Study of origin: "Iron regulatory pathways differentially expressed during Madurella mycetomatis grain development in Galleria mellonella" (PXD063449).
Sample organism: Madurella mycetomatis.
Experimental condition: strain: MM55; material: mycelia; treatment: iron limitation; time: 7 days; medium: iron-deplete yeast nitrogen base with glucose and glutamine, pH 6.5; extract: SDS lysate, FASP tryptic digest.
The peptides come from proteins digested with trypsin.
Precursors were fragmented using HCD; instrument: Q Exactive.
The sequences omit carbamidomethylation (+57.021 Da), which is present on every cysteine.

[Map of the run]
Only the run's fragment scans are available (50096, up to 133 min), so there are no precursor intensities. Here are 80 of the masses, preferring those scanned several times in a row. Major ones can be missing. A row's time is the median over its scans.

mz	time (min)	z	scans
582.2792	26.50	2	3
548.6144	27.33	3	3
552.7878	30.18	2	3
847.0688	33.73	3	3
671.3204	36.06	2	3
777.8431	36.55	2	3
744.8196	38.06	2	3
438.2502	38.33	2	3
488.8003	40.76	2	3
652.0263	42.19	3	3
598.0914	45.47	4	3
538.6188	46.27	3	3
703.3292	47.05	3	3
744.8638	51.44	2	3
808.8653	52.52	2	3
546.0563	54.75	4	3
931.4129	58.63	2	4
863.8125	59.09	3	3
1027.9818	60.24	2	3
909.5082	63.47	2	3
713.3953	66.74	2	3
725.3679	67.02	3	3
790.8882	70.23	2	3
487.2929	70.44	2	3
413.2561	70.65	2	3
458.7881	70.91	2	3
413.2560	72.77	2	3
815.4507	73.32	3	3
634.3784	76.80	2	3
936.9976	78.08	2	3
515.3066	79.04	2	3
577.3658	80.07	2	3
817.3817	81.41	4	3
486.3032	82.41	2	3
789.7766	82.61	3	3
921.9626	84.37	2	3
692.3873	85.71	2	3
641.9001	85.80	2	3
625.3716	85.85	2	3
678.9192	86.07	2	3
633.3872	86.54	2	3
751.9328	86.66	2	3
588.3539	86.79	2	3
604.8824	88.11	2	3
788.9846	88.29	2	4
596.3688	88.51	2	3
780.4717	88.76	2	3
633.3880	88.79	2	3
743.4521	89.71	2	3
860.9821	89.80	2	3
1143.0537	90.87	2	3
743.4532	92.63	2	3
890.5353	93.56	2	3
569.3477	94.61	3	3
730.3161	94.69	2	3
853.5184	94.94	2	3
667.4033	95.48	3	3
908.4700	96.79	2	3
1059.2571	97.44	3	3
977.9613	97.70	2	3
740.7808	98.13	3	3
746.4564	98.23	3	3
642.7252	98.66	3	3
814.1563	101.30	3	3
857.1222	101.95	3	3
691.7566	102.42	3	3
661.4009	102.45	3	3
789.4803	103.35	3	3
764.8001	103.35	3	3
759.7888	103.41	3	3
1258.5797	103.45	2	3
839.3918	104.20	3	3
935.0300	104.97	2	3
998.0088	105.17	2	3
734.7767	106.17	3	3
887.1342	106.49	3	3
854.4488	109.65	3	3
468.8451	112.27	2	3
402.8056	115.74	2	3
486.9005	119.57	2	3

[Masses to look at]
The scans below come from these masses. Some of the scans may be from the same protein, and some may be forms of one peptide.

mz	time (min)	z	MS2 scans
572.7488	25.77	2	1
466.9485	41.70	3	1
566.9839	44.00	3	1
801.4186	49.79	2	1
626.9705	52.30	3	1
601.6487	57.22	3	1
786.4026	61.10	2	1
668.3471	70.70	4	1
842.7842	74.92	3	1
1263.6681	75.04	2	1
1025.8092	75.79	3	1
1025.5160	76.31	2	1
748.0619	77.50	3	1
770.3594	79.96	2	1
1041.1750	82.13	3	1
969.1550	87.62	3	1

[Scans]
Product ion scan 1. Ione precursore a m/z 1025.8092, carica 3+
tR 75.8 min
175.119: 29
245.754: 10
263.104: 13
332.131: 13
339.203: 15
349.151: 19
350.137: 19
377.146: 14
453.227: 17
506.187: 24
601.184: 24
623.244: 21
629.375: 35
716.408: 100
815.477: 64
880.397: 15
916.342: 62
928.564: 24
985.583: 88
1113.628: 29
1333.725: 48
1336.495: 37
Assignment: MAIHMGCDPYCIYEGYQGLVSGGNLIR isolated at M+1, probability 0.90
From: ATP-dependent 6-phosphofructokinase (MMYC01_206526, A0A175VSN8)
Fragment assignments: 175.119 is y1, 349.151 is int GYQ, 350.137 is int YEG, 453.227 is b4, 629.375 is y6, 716.408 is y7, 815.477 is y8, 916.342 is b8, 928.564 is y9, 985.583 is y10, 1113.628 is y11, 1333.725 is y13, 1336.495 is b11

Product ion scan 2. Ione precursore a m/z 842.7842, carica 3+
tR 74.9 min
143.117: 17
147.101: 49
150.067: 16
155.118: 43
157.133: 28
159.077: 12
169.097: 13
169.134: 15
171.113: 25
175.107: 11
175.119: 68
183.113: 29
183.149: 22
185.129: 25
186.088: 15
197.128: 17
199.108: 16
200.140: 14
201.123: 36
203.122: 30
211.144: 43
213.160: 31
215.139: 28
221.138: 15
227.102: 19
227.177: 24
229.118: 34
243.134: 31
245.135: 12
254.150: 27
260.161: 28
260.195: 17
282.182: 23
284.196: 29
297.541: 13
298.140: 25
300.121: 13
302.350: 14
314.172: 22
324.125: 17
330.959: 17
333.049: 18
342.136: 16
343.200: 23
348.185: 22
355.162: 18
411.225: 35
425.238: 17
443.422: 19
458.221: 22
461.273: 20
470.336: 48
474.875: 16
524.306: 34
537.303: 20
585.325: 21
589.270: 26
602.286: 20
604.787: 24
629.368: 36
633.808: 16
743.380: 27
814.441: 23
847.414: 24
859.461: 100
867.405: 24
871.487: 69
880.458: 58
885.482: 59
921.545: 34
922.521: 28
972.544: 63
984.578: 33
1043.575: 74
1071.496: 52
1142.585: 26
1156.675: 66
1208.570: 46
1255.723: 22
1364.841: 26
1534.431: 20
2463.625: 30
Assignment: AVLEATPETPTCVIAITENQIVR isolated at M+1, probability 0.90
From: ATP-dependent 6-phosphofructokinase (MMYC01_206526, A0A175VSN8)
Fragment assignments: 143.117 is a2, 171.113 is b2, 175.119 is y1, 284.196 is b3, 314.172 is int LEA, 458.221 is int ITEN, 585.325 is b6, 629.368 is y5, 859.461 is y7, 972.544 is y8, 1043.575 is y9, 1156.675 is y10, 1255.723 is y11

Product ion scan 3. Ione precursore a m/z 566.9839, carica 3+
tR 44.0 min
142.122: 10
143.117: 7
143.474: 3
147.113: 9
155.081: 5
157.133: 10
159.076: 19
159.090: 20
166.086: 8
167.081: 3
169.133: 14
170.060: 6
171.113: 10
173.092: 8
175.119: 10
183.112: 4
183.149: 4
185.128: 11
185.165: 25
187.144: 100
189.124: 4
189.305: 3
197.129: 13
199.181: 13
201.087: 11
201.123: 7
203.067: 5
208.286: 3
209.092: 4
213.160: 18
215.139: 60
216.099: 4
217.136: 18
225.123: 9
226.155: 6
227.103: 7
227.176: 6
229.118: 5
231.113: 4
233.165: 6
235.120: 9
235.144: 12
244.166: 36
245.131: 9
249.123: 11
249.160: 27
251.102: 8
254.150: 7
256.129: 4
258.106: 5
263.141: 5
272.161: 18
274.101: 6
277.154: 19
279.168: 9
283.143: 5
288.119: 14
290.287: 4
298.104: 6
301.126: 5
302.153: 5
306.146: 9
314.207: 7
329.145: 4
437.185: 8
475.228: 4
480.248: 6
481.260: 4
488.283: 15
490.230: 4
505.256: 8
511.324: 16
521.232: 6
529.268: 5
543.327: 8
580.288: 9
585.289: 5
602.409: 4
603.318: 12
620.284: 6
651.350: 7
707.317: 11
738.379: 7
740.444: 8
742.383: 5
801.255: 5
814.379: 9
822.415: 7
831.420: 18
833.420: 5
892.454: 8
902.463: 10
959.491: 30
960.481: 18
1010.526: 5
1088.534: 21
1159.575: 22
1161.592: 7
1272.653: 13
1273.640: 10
Assignment: TIVIIAEGALDREGNK, probability 0.99
From: ATP-dependent 6-phosphofructokinase (MMYC01_206526, A0A175VSN8)
Fragment assignments: 147.113 is y1, 187.144 is a2, 197.129 is b2-H2O, 215.139 is b2, 258.106 is int AEG, 314.207 is b3, 329.145 is int AEGA, 480.248 is y9²⁺, 580.288 is y11²⁺, 603.318 is y5, 902.463 is y8, 959.491 is y9, 1088.534 is y10, 1159.575 is y11, 1272.653 is y12

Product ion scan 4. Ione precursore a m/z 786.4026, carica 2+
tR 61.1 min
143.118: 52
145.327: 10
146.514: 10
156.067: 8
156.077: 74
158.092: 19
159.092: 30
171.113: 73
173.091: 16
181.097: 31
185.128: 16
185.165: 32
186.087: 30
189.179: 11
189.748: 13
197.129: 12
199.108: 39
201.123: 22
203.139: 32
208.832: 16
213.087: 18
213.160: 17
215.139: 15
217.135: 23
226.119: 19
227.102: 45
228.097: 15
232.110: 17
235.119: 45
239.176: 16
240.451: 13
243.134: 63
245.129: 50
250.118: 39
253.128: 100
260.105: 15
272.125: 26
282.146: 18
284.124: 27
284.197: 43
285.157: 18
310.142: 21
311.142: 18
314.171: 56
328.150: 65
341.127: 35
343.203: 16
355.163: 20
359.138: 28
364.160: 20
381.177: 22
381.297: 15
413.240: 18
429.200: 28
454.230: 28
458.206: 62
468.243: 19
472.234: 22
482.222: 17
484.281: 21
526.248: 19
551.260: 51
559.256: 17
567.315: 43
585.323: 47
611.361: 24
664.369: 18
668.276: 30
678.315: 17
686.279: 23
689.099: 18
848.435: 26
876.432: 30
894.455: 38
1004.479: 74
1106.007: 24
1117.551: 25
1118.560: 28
Assignment: AVLEATPETPTCVIA, probability 0.90
From: ATP-dependent 6-phosphofructokinase (MMYC01_206526, A0A175VSN8)
Fragment assignments: 143.118 is a2, 171.113 is b2, 185.128 is y2-H2O, 203.139 is y2, 284.197 is b3, 413.240 is b4, 484.281 is b5, 567.315 is b6-H2O, 585.323 is b6, 664.369 is b7-H2O, 894.455 is b9-H2O

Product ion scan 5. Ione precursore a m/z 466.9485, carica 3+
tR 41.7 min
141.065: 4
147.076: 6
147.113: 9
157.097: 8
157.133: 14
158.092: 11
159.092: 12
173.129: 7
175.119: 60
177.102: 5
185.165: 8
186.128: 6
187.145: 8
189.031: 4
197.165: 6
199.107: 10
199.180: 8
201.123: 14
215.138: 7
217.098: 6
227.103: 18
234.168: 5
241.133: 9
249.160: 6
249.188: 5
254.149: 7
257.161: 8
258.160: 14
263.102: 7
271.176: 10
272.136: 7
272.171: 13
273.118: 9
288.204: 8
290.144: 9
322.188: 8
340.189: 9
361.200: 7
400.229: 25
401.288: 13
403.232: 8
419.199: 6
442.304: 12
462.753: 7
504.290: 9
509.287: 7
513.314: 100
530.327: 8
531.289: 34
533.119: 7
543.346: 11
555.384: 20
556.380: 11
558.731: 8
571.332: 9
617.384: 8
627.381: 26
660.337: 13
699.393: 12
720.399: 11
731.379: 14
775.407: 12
Assignment: KTIVIIAEGALDR, probability 0.99
From: ATP-dependent 6-phosphofructokinase (MMYC01_206526, A0A175VSN8)
Fragment assignments: 158.092 is y1-NH3, 175.119 is y1, 272.136 is y2-H2O, 273.118 is y2-NH3, 290.144 is y2, 403.232 is y3, 442.304 is b4, 531.289 is y5, 555.384 is b5, 660.337 is y6, 731.379 is y7

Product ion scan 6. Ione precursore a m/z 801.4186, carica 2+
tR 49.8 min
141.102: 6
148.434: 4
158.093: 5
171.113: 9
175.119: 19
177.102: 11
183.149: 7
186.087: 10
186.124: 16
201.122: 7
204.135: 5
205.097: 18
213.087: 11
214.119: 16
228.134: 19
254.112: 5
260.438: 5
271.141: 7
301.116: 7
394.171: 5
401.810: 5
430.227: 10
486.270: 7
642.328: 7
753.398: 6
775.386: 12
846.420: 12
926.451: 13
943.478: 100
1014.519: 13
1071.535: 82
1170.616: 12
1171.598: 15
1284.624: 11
Assignment: GFINVGAPAGGMNAAVR, probability 0.90
From: ATP-dependent 6-phosphofructokinase (MMYC01_206526, A0A175VSN8)
Fragment assignments: 158.093 is y1-NH3, 171.113 is int AV, 175.119 is y1, 177.102 is a2, 186.087 is int NA, 186.124 is int NV-CO, 205.097 is b2, 214.119 is int NV, 228.134 is int IN, 271.141 is int NVG, 642.328 is b7-NH3, 775.386 is y8, 846.420 is y9, 926.451 is y10-NH3, 943.478 is y10, 1014.519 is y11, 1071.535 is y12

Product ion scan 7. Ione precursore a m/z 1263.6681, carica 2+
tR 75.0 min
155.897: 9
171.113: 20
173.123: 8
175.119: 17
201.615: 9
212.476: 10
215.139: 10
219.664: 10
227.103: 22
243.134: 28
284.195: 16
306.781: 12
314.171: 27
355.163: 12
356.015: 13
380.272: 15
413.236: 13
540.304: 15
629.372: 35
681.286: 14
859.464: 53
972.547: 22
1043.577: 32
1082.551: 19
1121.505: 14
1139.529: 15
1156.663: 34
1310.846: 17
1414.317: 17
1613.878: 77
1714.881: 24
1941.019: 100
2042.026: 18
Assignment: AVLEATPETPTCVIAITENQIVR isolated at M+1, probability 0.99
From: ATP-dependent 6-phosphofructokinase (MMYC01_206526, A0A175VSN8)
Fragment assignments: 171.113 is b2, 175.119 is y1, 215.139 is int IT, 227.103 is int PE, 243.134 is int LE, 284.195 is b3, 314.171 is int LEA, 413.236 is b4, 629.372 is y5, 859.464 is y7, 972.547 is y8, 1043.577 is y9, 1156.663 is y10, 1613.878 is y14, 1941.019 is y17, 2042.026 is y18

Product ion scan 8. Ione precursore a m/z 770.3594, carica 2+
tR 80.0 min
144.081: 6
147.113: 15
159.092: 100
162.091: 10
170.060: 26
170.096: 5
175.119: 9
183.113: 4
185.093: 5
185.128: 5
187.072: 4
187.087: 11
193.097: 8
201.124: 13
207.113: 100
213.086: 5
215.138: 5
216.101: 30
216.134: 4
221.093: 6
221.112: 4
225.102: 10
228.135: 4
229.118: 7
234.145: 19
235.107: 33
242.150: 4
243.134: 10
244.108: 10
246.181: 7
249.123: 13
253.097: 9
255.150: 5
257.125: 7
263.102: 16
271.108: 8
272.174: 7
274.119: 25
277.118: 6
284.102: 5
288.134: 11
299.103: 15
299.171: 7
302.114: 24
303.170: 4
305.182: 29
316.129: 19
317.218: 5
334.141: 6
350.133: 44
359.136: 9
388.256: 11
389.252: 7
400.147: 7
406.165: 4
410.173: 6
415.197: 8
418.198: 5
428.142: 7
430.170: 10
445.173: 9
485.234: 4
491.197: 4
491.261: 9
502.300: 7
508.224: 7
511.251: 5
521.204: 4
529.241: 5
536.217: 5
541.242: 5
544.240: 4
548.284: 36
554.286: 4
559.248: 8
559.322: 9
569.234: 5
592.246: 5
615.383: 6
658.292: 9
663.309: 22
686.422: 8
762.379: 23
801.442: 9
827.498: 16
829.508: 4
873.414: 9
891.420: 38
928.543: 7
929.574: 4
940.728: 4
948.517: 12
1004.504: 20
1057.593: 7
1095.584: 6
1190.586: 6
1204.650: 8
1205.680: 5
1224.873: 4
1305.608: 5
Assignment: SFDWLEVDGWASK, probability 0.99
From: ATP-dependent 6-phosphofructokinase (MMYC01_206526, A0A175VSN8)
Fragment assignments: 147.113 is y1, 159.092 is imm(W), 201.124 is int EV-CO, 207.113 is a2, 215.138 is int LE-CO, 216.134 is y2-H2O, 229.118 is int EV, 234.145 is y2, 235.107 is b2, 243.134 is int LE, 244.108 is int GW, 263.102 is int FD, 274.119 is int DW-CO, 302.114 is int DW, 305.182 is y3, 350.133 is b3, 359.136 is int DGW, 415.197 is int DWL, 430.170 is int DGWA, 491.261 is y4, 536.217 is b4, 544.240 is int DWLE, 548.284 is y5, 663.309 is y6, 762.379 is y7, 873.414 is y8-H2O, 891.420 is y8, 1004.504 is y9, 1190.586 is y10, 1305.608 is y11
Probable co-eluting peptide: WEEFFDALNAAVK [z=2] - 246.181 is y2, 316.129 is b2, 317.218 is y3, 388.256 is y4, 445.173 is b3, 502.300 is y5, 615.383 is y6, 686.422 is y7, 801.442 is y8, 948.517 is y9, 1095.584 is y10

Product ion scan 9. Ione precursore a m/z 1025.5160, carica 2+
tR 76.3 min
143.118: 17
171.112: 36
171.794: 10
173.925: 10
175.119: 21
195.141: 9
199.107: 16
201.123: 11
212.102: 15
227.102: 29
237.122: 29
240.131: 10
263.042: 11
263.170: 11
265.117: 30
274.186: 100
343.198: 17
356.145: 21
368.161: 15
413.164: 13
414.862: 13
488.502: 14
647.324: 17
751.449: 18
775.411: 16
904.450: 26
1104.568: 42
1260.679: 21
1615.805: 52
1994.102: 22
Assignment: AVYTPEEGVSLEMLAADVR, probability 0.90
From: ATP-dependent 6-phosphofructokinase (MMYC01_206526, A0A175VSN8)
Fragment assignments: 143.118 is a2, 171.112 is b2, 175.119 is y1, 199.107 is int TP, 201.123 is int SL, 227.102 is int PE, 237.122 is int YT-CO, 265.117 is int YT, 274.186 is y2, 356.145 is int PEE, 413.164 is int PEEG, 775.411 is y7, 904.450 is y8, 1104.568 is y10, 1615.805 is y15

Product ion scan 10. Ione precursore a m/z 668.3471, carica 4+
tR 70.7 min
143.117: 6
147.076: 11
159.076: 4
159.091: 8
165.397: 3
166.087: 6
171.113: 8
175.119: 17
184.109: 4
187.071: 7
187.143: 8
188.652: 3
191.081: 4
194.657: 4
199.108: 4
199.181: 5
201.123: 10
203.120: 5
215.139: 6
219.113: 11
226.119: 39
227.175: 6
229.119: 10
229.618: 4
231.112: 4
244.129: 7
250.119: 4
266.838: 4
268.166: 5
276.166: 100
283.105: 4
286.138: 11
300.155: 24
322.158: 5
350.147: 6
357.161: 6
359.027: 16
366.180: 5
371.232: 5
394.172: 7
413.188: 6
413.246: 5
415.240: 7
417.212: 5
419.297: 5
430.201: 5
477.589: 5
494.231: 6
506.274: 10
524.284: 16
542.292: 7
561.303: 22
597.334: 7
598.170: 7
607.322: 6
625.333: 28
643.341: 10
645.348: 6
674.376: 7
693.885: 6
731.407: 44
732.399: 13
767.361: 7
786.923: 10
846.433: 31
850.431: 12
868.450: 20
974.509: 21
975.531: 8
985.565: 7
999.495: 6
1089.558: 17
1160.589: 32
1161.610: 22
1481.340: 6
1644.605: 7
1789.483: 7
Assignment: EGNKITPQMVADLLADKDGLGLDTR, probability 0.99
From: ATP-dependent 6-phosphofructokinase (MMYC01_206526, A0A175VSN8)
Fragment assignments: 143.117 is int VA-CO, 159.076 is a2, 171.113 is int VA, 175.119 is y1, 187.071 is b2, 187.143 is int IT-CO, 199.108 is int TP, 199.181 is int LL-CO, 201.123 is int DL-CO, 215.139 is int IT, 226.119 is int PQ, 227.175 is int LL, 229.119 is int DL, 244.129 is y4-NH3²⁺, 276.166 is y2, 283.105 is b3-H2O, 286.138 is int VAD, 300.155 is int ADL, 357.161 is int PQM, 524.284 is b5-H2O, 542.292 is b5, 561.303 is y5, 625.333 is b6-H2O, 643.341 is b6, 674.376 is y6, 693.885 is y13²⁺, 731.407 is y7, 786.923 is y15²⁺, 846.433 is y8, 850.431 is b8-H2O, 868.450 is b8, 999.495 is b9, 1089.558 is y10, 1160.589 is y11

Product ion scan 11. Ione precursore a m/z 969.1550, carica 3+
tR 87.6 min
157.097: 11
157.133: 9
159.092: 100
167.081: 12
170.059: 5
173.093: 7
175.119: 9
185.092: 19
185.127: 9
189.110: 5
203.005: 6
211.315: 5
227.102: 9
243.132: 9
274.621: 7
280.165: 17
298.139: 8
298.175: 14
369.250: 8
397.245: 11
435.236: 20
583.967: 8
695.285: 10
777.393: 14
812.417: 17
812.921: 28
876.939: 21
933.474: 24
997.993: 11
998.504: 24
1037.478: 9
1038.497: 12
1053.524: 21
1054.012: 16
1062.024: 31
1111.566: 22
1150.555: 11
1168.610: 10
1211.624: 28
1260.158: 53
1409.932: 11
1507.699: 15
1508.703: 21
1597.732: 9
Assignment: AEWPSLVQELEASGEFTAQQLRPYR, probability 0.90
From: ATP-dependent 6-phosphofructokinase (MMYC01_206526, A0A175VSN8)
Fragment assignments: 157.097 is int PS-CO, 159.092 is imm(W), 167.081 is int PS-H2O, 173.093 is a2, 175.119 is y1, 185.092 is int PS, 280.165 is int PSL-H2O, 298.175 is int PSL, 397.245 is int PSLV, 435.236 is y3, 812.417 is y14²⁺, 812.921 is y14²⁺ 13C, 876.939 is y15²⁺, 933.474 is y16²⁺, 997.993 is y17²⁺, 1053.524 is y18-NH3²⁺, 1062.024 is y18²⁺, 1111.566 is y19²⁺, 1211.624 is y21²⁺, 1260.158 is y22²⁺

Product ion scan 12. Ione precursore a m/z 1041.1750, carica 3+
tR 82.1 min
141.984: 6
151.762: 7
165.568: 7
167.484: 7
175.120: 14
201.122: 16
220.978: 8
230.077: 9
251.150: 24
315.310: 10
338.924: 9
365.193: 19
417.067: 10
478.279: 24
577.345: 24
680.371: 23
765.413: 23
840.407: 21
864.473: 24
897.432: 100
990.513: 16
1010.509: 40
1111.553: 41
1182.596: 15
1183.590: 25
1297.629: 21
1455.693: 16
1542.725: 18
Assignment: HLNIVGMVGSIDNDLSGTDATIGCYSALAR isolated at M+1, probability 0.98
From: ATP-dependent 6-phosphofructokinase (MMYC01_206526, A0A175VSN8)
Fragment assignments: 175.120 is y1, 201.122 is int SI, 230.077 is int DN, 251.150 is b2, 365.193 is b3, 478.279 is b4, 577.345 is b5, 680.371 is y6, 765.413 is b7, 840.407 is y7, 864.473 is b8, 897.432 is y8, 990.513 is b10-H2O, 1010.509 is y9, 1111.553 is y10, 1182.596 is y11, 1183.590 is y11 13C, 1297.629 is y12, 1455.693 is y14, 1542.725 is y15

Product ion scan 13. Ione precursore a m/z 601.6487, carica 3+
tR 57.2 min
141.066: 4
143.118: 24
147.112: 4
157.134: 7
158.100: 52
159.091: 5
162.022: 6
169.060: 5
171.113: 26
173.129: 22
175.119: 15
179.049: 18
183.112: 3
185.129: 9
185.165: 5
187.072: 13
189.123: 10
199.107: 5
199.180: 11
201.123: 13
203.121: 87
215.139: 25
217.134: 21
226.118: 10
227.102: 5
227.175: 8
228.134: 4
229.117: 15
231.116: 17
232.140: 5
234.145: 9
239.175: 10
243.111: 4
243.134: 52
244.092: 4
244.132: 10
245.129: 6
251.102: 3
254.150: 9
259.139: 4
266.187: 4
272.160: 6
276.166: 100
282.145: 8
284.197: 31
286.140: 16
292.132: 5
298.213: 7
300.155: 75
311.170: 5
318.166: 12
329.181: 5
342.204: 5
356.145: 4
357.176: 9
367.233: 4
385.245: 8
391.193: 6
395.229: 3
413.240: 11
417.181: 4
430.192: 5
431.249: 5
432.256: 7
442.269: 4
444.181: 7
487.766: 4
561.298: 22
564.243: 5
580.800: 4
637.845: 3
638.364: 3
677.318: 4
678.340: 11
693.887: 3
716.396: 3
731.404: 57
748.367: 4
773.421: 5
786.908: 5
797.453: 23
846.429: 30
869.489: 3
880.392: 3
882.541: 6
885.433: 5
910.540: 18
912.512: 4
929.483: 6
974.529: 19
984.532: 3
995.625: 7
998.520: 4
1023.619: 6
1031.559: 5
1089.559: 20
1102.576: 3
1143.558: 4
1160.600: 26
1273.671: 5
Compared with scan 10, the neutral mass is about 867.44 Da lighter. Shared peaks include that scan's y2, y5, y7, y8, y10, y11, y13²⁺ and y15²⁺.
Assignment: MVADLLADKDGLGLDTR, probability 0.99
From: ATP-dependent 6-phosphofructokinase (MMYC01_206526, A0A175VSN8)
Fragment assignments: 175.119 is y1, 203.121 is a2, 228.134 is int GLG, 231.116 is b2, 244.132 is y4-NH3²⁺, 259.139 is y2-NH3, 276.166 is y2, 284.197 is int LGL, 286.140 is int VAD, 298.213 is int LLA, 300.155 is int ADL, 329.181 is y6-NH3²⁺, 342.204 is int DLL, 391.193 is y3, 413.240 is int ADLL, 417.181 is b4, 430.192 is int ADKD, 487.766 is y9²⁺, 561.298 is y5, 580.800 is y11²⁺, 693.887 is y13²⁺, 731.404 is y7, 786.908 is y15²⁺, 846.429 is y8, 974.529 is y9, 1089.559 is y10, 1143.558 is y11-NH3, 1160.600 is y11, 1273.671 is y12

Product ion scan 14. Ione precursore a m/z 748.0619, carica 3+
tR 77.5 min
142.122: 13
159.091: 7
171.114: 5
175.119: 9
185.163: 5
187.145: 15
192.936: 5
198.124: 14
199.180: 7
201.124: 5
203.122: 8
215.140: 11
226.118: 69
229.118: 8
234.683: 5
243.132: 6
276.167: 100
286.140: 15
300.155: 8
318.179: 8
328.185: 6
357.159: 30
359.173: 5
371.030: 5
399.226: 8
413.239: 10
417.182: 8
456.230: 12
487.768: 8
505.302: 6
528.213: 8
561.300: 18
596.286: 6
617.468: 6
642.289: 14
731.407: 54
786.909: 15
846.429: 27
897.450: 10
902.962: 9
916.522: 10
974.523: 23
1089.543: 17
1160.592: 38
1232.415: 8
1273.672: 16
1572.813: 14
Relative to scan 10, the neutral mass is about 428.20 Da lighter. Shared peaks include scan 10's y1, y2, y5, y7, y8, y10, y11 and y15²⁺. Shifted by that mass: scan 10's b6 to 215.140 (b2 here).
Assignment: ITPQMVADLLADKDGLGLDTR, probability 0.99
From: ATP-dependent 6-phosphofructokinase (MMYC01_206526, A0A175VSN8)
Fragment assignments: 171.114 is int VA, 175.119 is y1, 187.145 is a2, 198.124 is int PQ-CO, 201.124 is int DL-CO, 215.140 is b2, 226.118 is int PQ, 229.118 is int DL, 276.167 is y2, 286.140 is int VAD, 300.155 is int ADL, 357.159 is int PQM, 359.173 is int QMV, 399.226 is int VADL, 413.239 is int ADLL, 417.182 is int MVAD, 456.230 is int PQMV, 487.768 is y9²⁺, 561.300 is y5, 642.289 is int PQMVAD, 731.407 is y7, 786.909 is y15²⁺, 846.429 is y8, 974.523 is y9, 1089.543 is y10, 1160.592 is y11, 1273.672 is y12, 1572.813 is y15

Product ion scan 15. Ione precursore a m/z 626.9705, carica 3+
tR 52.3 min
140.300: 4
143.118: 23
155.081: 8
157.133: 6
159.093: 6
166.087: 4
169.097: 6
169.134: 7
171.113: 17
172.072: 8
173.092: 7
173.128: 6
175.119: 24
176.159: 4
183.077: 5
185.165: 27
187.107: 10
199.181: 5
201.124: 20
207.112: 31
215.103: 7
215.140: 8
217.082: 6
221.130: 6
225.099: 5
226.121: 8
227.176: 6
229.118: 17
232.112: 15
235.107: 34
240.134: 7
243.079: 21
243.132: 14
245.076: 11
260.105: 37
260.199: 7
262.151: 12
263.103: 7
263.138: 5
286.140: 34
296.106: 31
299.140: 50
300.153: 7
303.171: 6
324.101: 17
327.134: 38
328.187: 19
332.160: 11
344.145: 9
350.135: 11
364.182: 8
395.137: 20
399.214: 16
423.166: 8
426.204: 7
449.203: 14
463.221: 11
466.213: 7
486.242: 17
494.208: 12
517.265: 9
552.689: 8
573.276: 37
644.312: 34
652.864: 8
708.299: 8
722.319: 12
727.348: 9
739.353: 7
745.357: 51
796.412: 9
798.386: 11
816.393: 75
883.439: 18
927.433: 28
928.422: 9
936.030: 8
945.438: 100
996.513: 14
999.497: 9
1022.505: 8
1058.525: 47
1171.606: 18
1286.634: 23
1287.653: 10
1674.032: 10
Assignment: VCYAVDLIEATASSHSR, probability 0.99
From: ATP-dependent 6-phosphofructokinase (MMYC01_206526, A0A175VSN8)
Fragment assignments: 143.118 is int AV-CO, 155.081 is int AT-H2O, 171.113 is int AV, 173.092 is int AT, 175.119 is y1, 187.107 is int VD-CO, 199.181 is int LI-CO, 201.124 is int DL-CO, 215.103 is int VD, 215.140 is int IE-CO, 225.099 is int SH, 227.176 is int LI, 229.118 is int DL, 232.112 is a2, 235.107 is y4-NH3²⁺, 243.132 is int IE, 260.105 is b2, 262.151 is y2, 286.140 is int AVD, 296.106 is int CY-CO, 324.101 is int CY, 328.187 is int VDL, 364.182 is y7-H2O²⁺, 395.137 is int CYA, 399.214 is y3, 423.166 is b3, 449.203 is int YAVD, 466.213 is a4, 486.242 is y4, 494.208 is b4, 573.276 is y5, 644.312 is y6, 708.299 is b6, 727.348 is y7-H2O, 745.357 is y7, 798.386 is y8-H2O, 816.393 is y8, 927.433 is y9-H2O, 928.422 is y9-NH3, 945.438 is y9, 1058.525 is y10, 1171.606 is y11, 1286.634 is y12

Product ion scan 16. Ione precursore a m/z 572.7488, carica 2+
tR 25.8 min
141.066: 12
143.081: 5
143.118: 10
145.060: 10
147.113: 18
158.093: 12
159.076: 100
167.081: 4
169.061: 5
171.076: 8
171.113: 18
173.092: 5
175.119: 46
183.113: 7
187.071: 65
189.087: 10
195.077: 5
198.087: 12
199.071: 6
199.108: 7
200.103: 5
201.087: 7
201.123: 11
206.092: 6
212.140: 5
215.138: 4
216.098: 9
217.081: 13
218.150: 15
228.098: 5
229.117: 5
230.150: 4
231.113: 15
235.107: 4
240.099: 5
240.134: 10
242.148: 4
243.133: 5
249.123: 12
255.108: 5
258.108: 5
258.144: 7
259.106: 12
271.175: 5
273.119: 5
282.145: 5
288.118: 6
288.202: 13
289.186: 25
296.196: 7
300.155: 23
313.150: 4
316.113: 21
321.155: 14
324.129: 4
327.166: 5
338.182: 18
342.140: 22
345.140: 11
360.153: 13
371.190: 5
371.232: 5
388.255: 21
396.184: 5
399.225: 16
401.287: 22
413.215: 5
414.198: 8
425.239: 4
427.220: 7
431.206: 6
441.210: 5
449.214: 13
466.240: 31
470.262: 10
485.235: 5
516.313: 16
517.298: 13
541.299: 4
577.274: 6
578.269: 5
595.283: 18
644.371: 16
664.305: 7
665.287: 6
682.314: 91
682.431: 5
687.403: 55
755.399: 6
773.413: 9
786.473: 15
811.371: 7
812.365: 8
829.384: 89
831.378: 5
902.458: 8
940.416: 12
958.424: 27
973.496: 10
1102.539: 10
Assignment: DAEFSEQYR, probability 0.99
From: ATP-dependent 6-phosphofructokinase (MMYC01_206526, A0A175VSN8)
Fragment assignments: 158.093 is y1-NH3, 159.076 is a2, 169.061 is b2-H2O, 173.092 is int AE-CO, 175.119 is y1, 187.071 is b2, 189.087 is int SE-CO, 199.071 is int SE-H2O, 201.087 is int AE, 217.081 is int SE, 235.107 is int FS, 240.099 is int EQ-H2O, 258.108 is int EQ, 288.118 is a3, 316.113 is b3, 321.155 is y2-NH3, 338.182 is y2, 345.140 is int SEQ, 449.214 is y3-NH3, 466.240 is y3, 577.274 is y4-H2O, 595.283 is y4, 664.305 is y5-H2O, 665.287 is y5-NH3, 682.314 is y5, 811.371 is y6-H2O, 829.384 is y6, 940.416 is y7-H2O, 958.424 is y7
Probable co-eluting peptide: SGNTVGLEVAAK [z=2] - 145.060 is b2, 147.113 is y1, 218.150 is y2, 259.106 is b3, 289.186 is y3, 360.153 is b4, 388.255 is y4, 517.298 is y5, 687.403 is y7, 786.473 is y8

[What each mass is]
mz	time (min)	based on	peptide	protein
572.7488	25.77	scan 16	DAEFSEQYR	ATP-dependent 6-phosphofructokinase (A0A175VSN8)
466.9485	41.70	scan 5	KTIVIIAEGALDR	ATP-dependent 6-phosphofructokinase (A0A175VSN8)
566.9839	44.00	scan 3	TIVIIAEGALDREGNK	ATP-dependent 6-phosphofructokinase (A0A175VSN8)
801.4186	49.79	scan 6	GFINVGAPAGGMNAAVR	ATP-dependent 6-phosphofructokinase (A0A175VSN8)
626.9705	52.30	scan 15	VCYAVDLIEATASSHSR	ATP-dependent 6-phosphofructokinase (A0A175VSN8)
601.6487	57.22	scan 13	MVADLLADKDGLGLDTR	ATP-dependent 6-phosphofructokinase (A0A175VSN8)
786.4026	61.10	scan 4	AVLEATPETPTCVIA	ATP-dependent 6-phosphofructokinase (A0A175VSN8)
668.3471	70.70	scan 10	EGNKITPQMVADLLADKDGLGLDTR	ATP-dependent 6-phosphofructokinase (A0A175VSN8)
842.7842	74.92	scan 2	AVLEATPETPTCVIAITENQIVR isolated at M+1	ATP-dependent 6-phosphofructokinase (A0A175VSN8)
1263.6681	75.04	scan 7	AVLEATPETPTCVIAITENQIVR isolated at M+1	ATP-dependent 6-phosphofructokinase (A0A175VSN8)
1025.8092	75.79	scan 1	MAIHMGCDPYCIYEGYQGLVSGGNLIR isolated at M+1	ATP-dependent 6-phosphofructokinase (A0A175VSN8)
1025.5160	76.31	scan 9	AVYTPEEGVSLEMLAADVR	ATP-dependent 6-phosphofructokinase (A0A175VSN8)
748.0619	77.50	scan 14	ITPQMVADLLADKDGLGLDTR	ATP-dependent 6-phosphofructokinase (A0A175VSN8)
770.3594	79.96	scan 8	SFDWLEVDGWASK	ATP-dependent 6-phosphofructokinase (A0A175VSN8)
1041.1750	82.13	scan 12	HLNIVGMVGSIDNDLSGTDATIGCYSALAR isolated at M+1	ATP-dependent 6-phosphofructokinase (A0A175VSN8)
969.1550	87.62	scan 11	AEWPSLVQELEASGEFTAQQLRPYR	ATP-dependent 6-phosphofructokinase (A0A175VSN8)

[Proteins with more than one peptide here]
- Scans 1, 2, 3, 4, 5, 6, 7, 8, 9, 10, 11, 12, 13, 14, 15 and 16: 15 peptides of ATP-dependent 6-phosphofructokinase (MMYC01_206526, A0A175VSN8). These scans cover residues 94-120, 184-255, 311-348, 379-401, 431-439, 464-480, 517-529 and 660-678 of its 850 residues.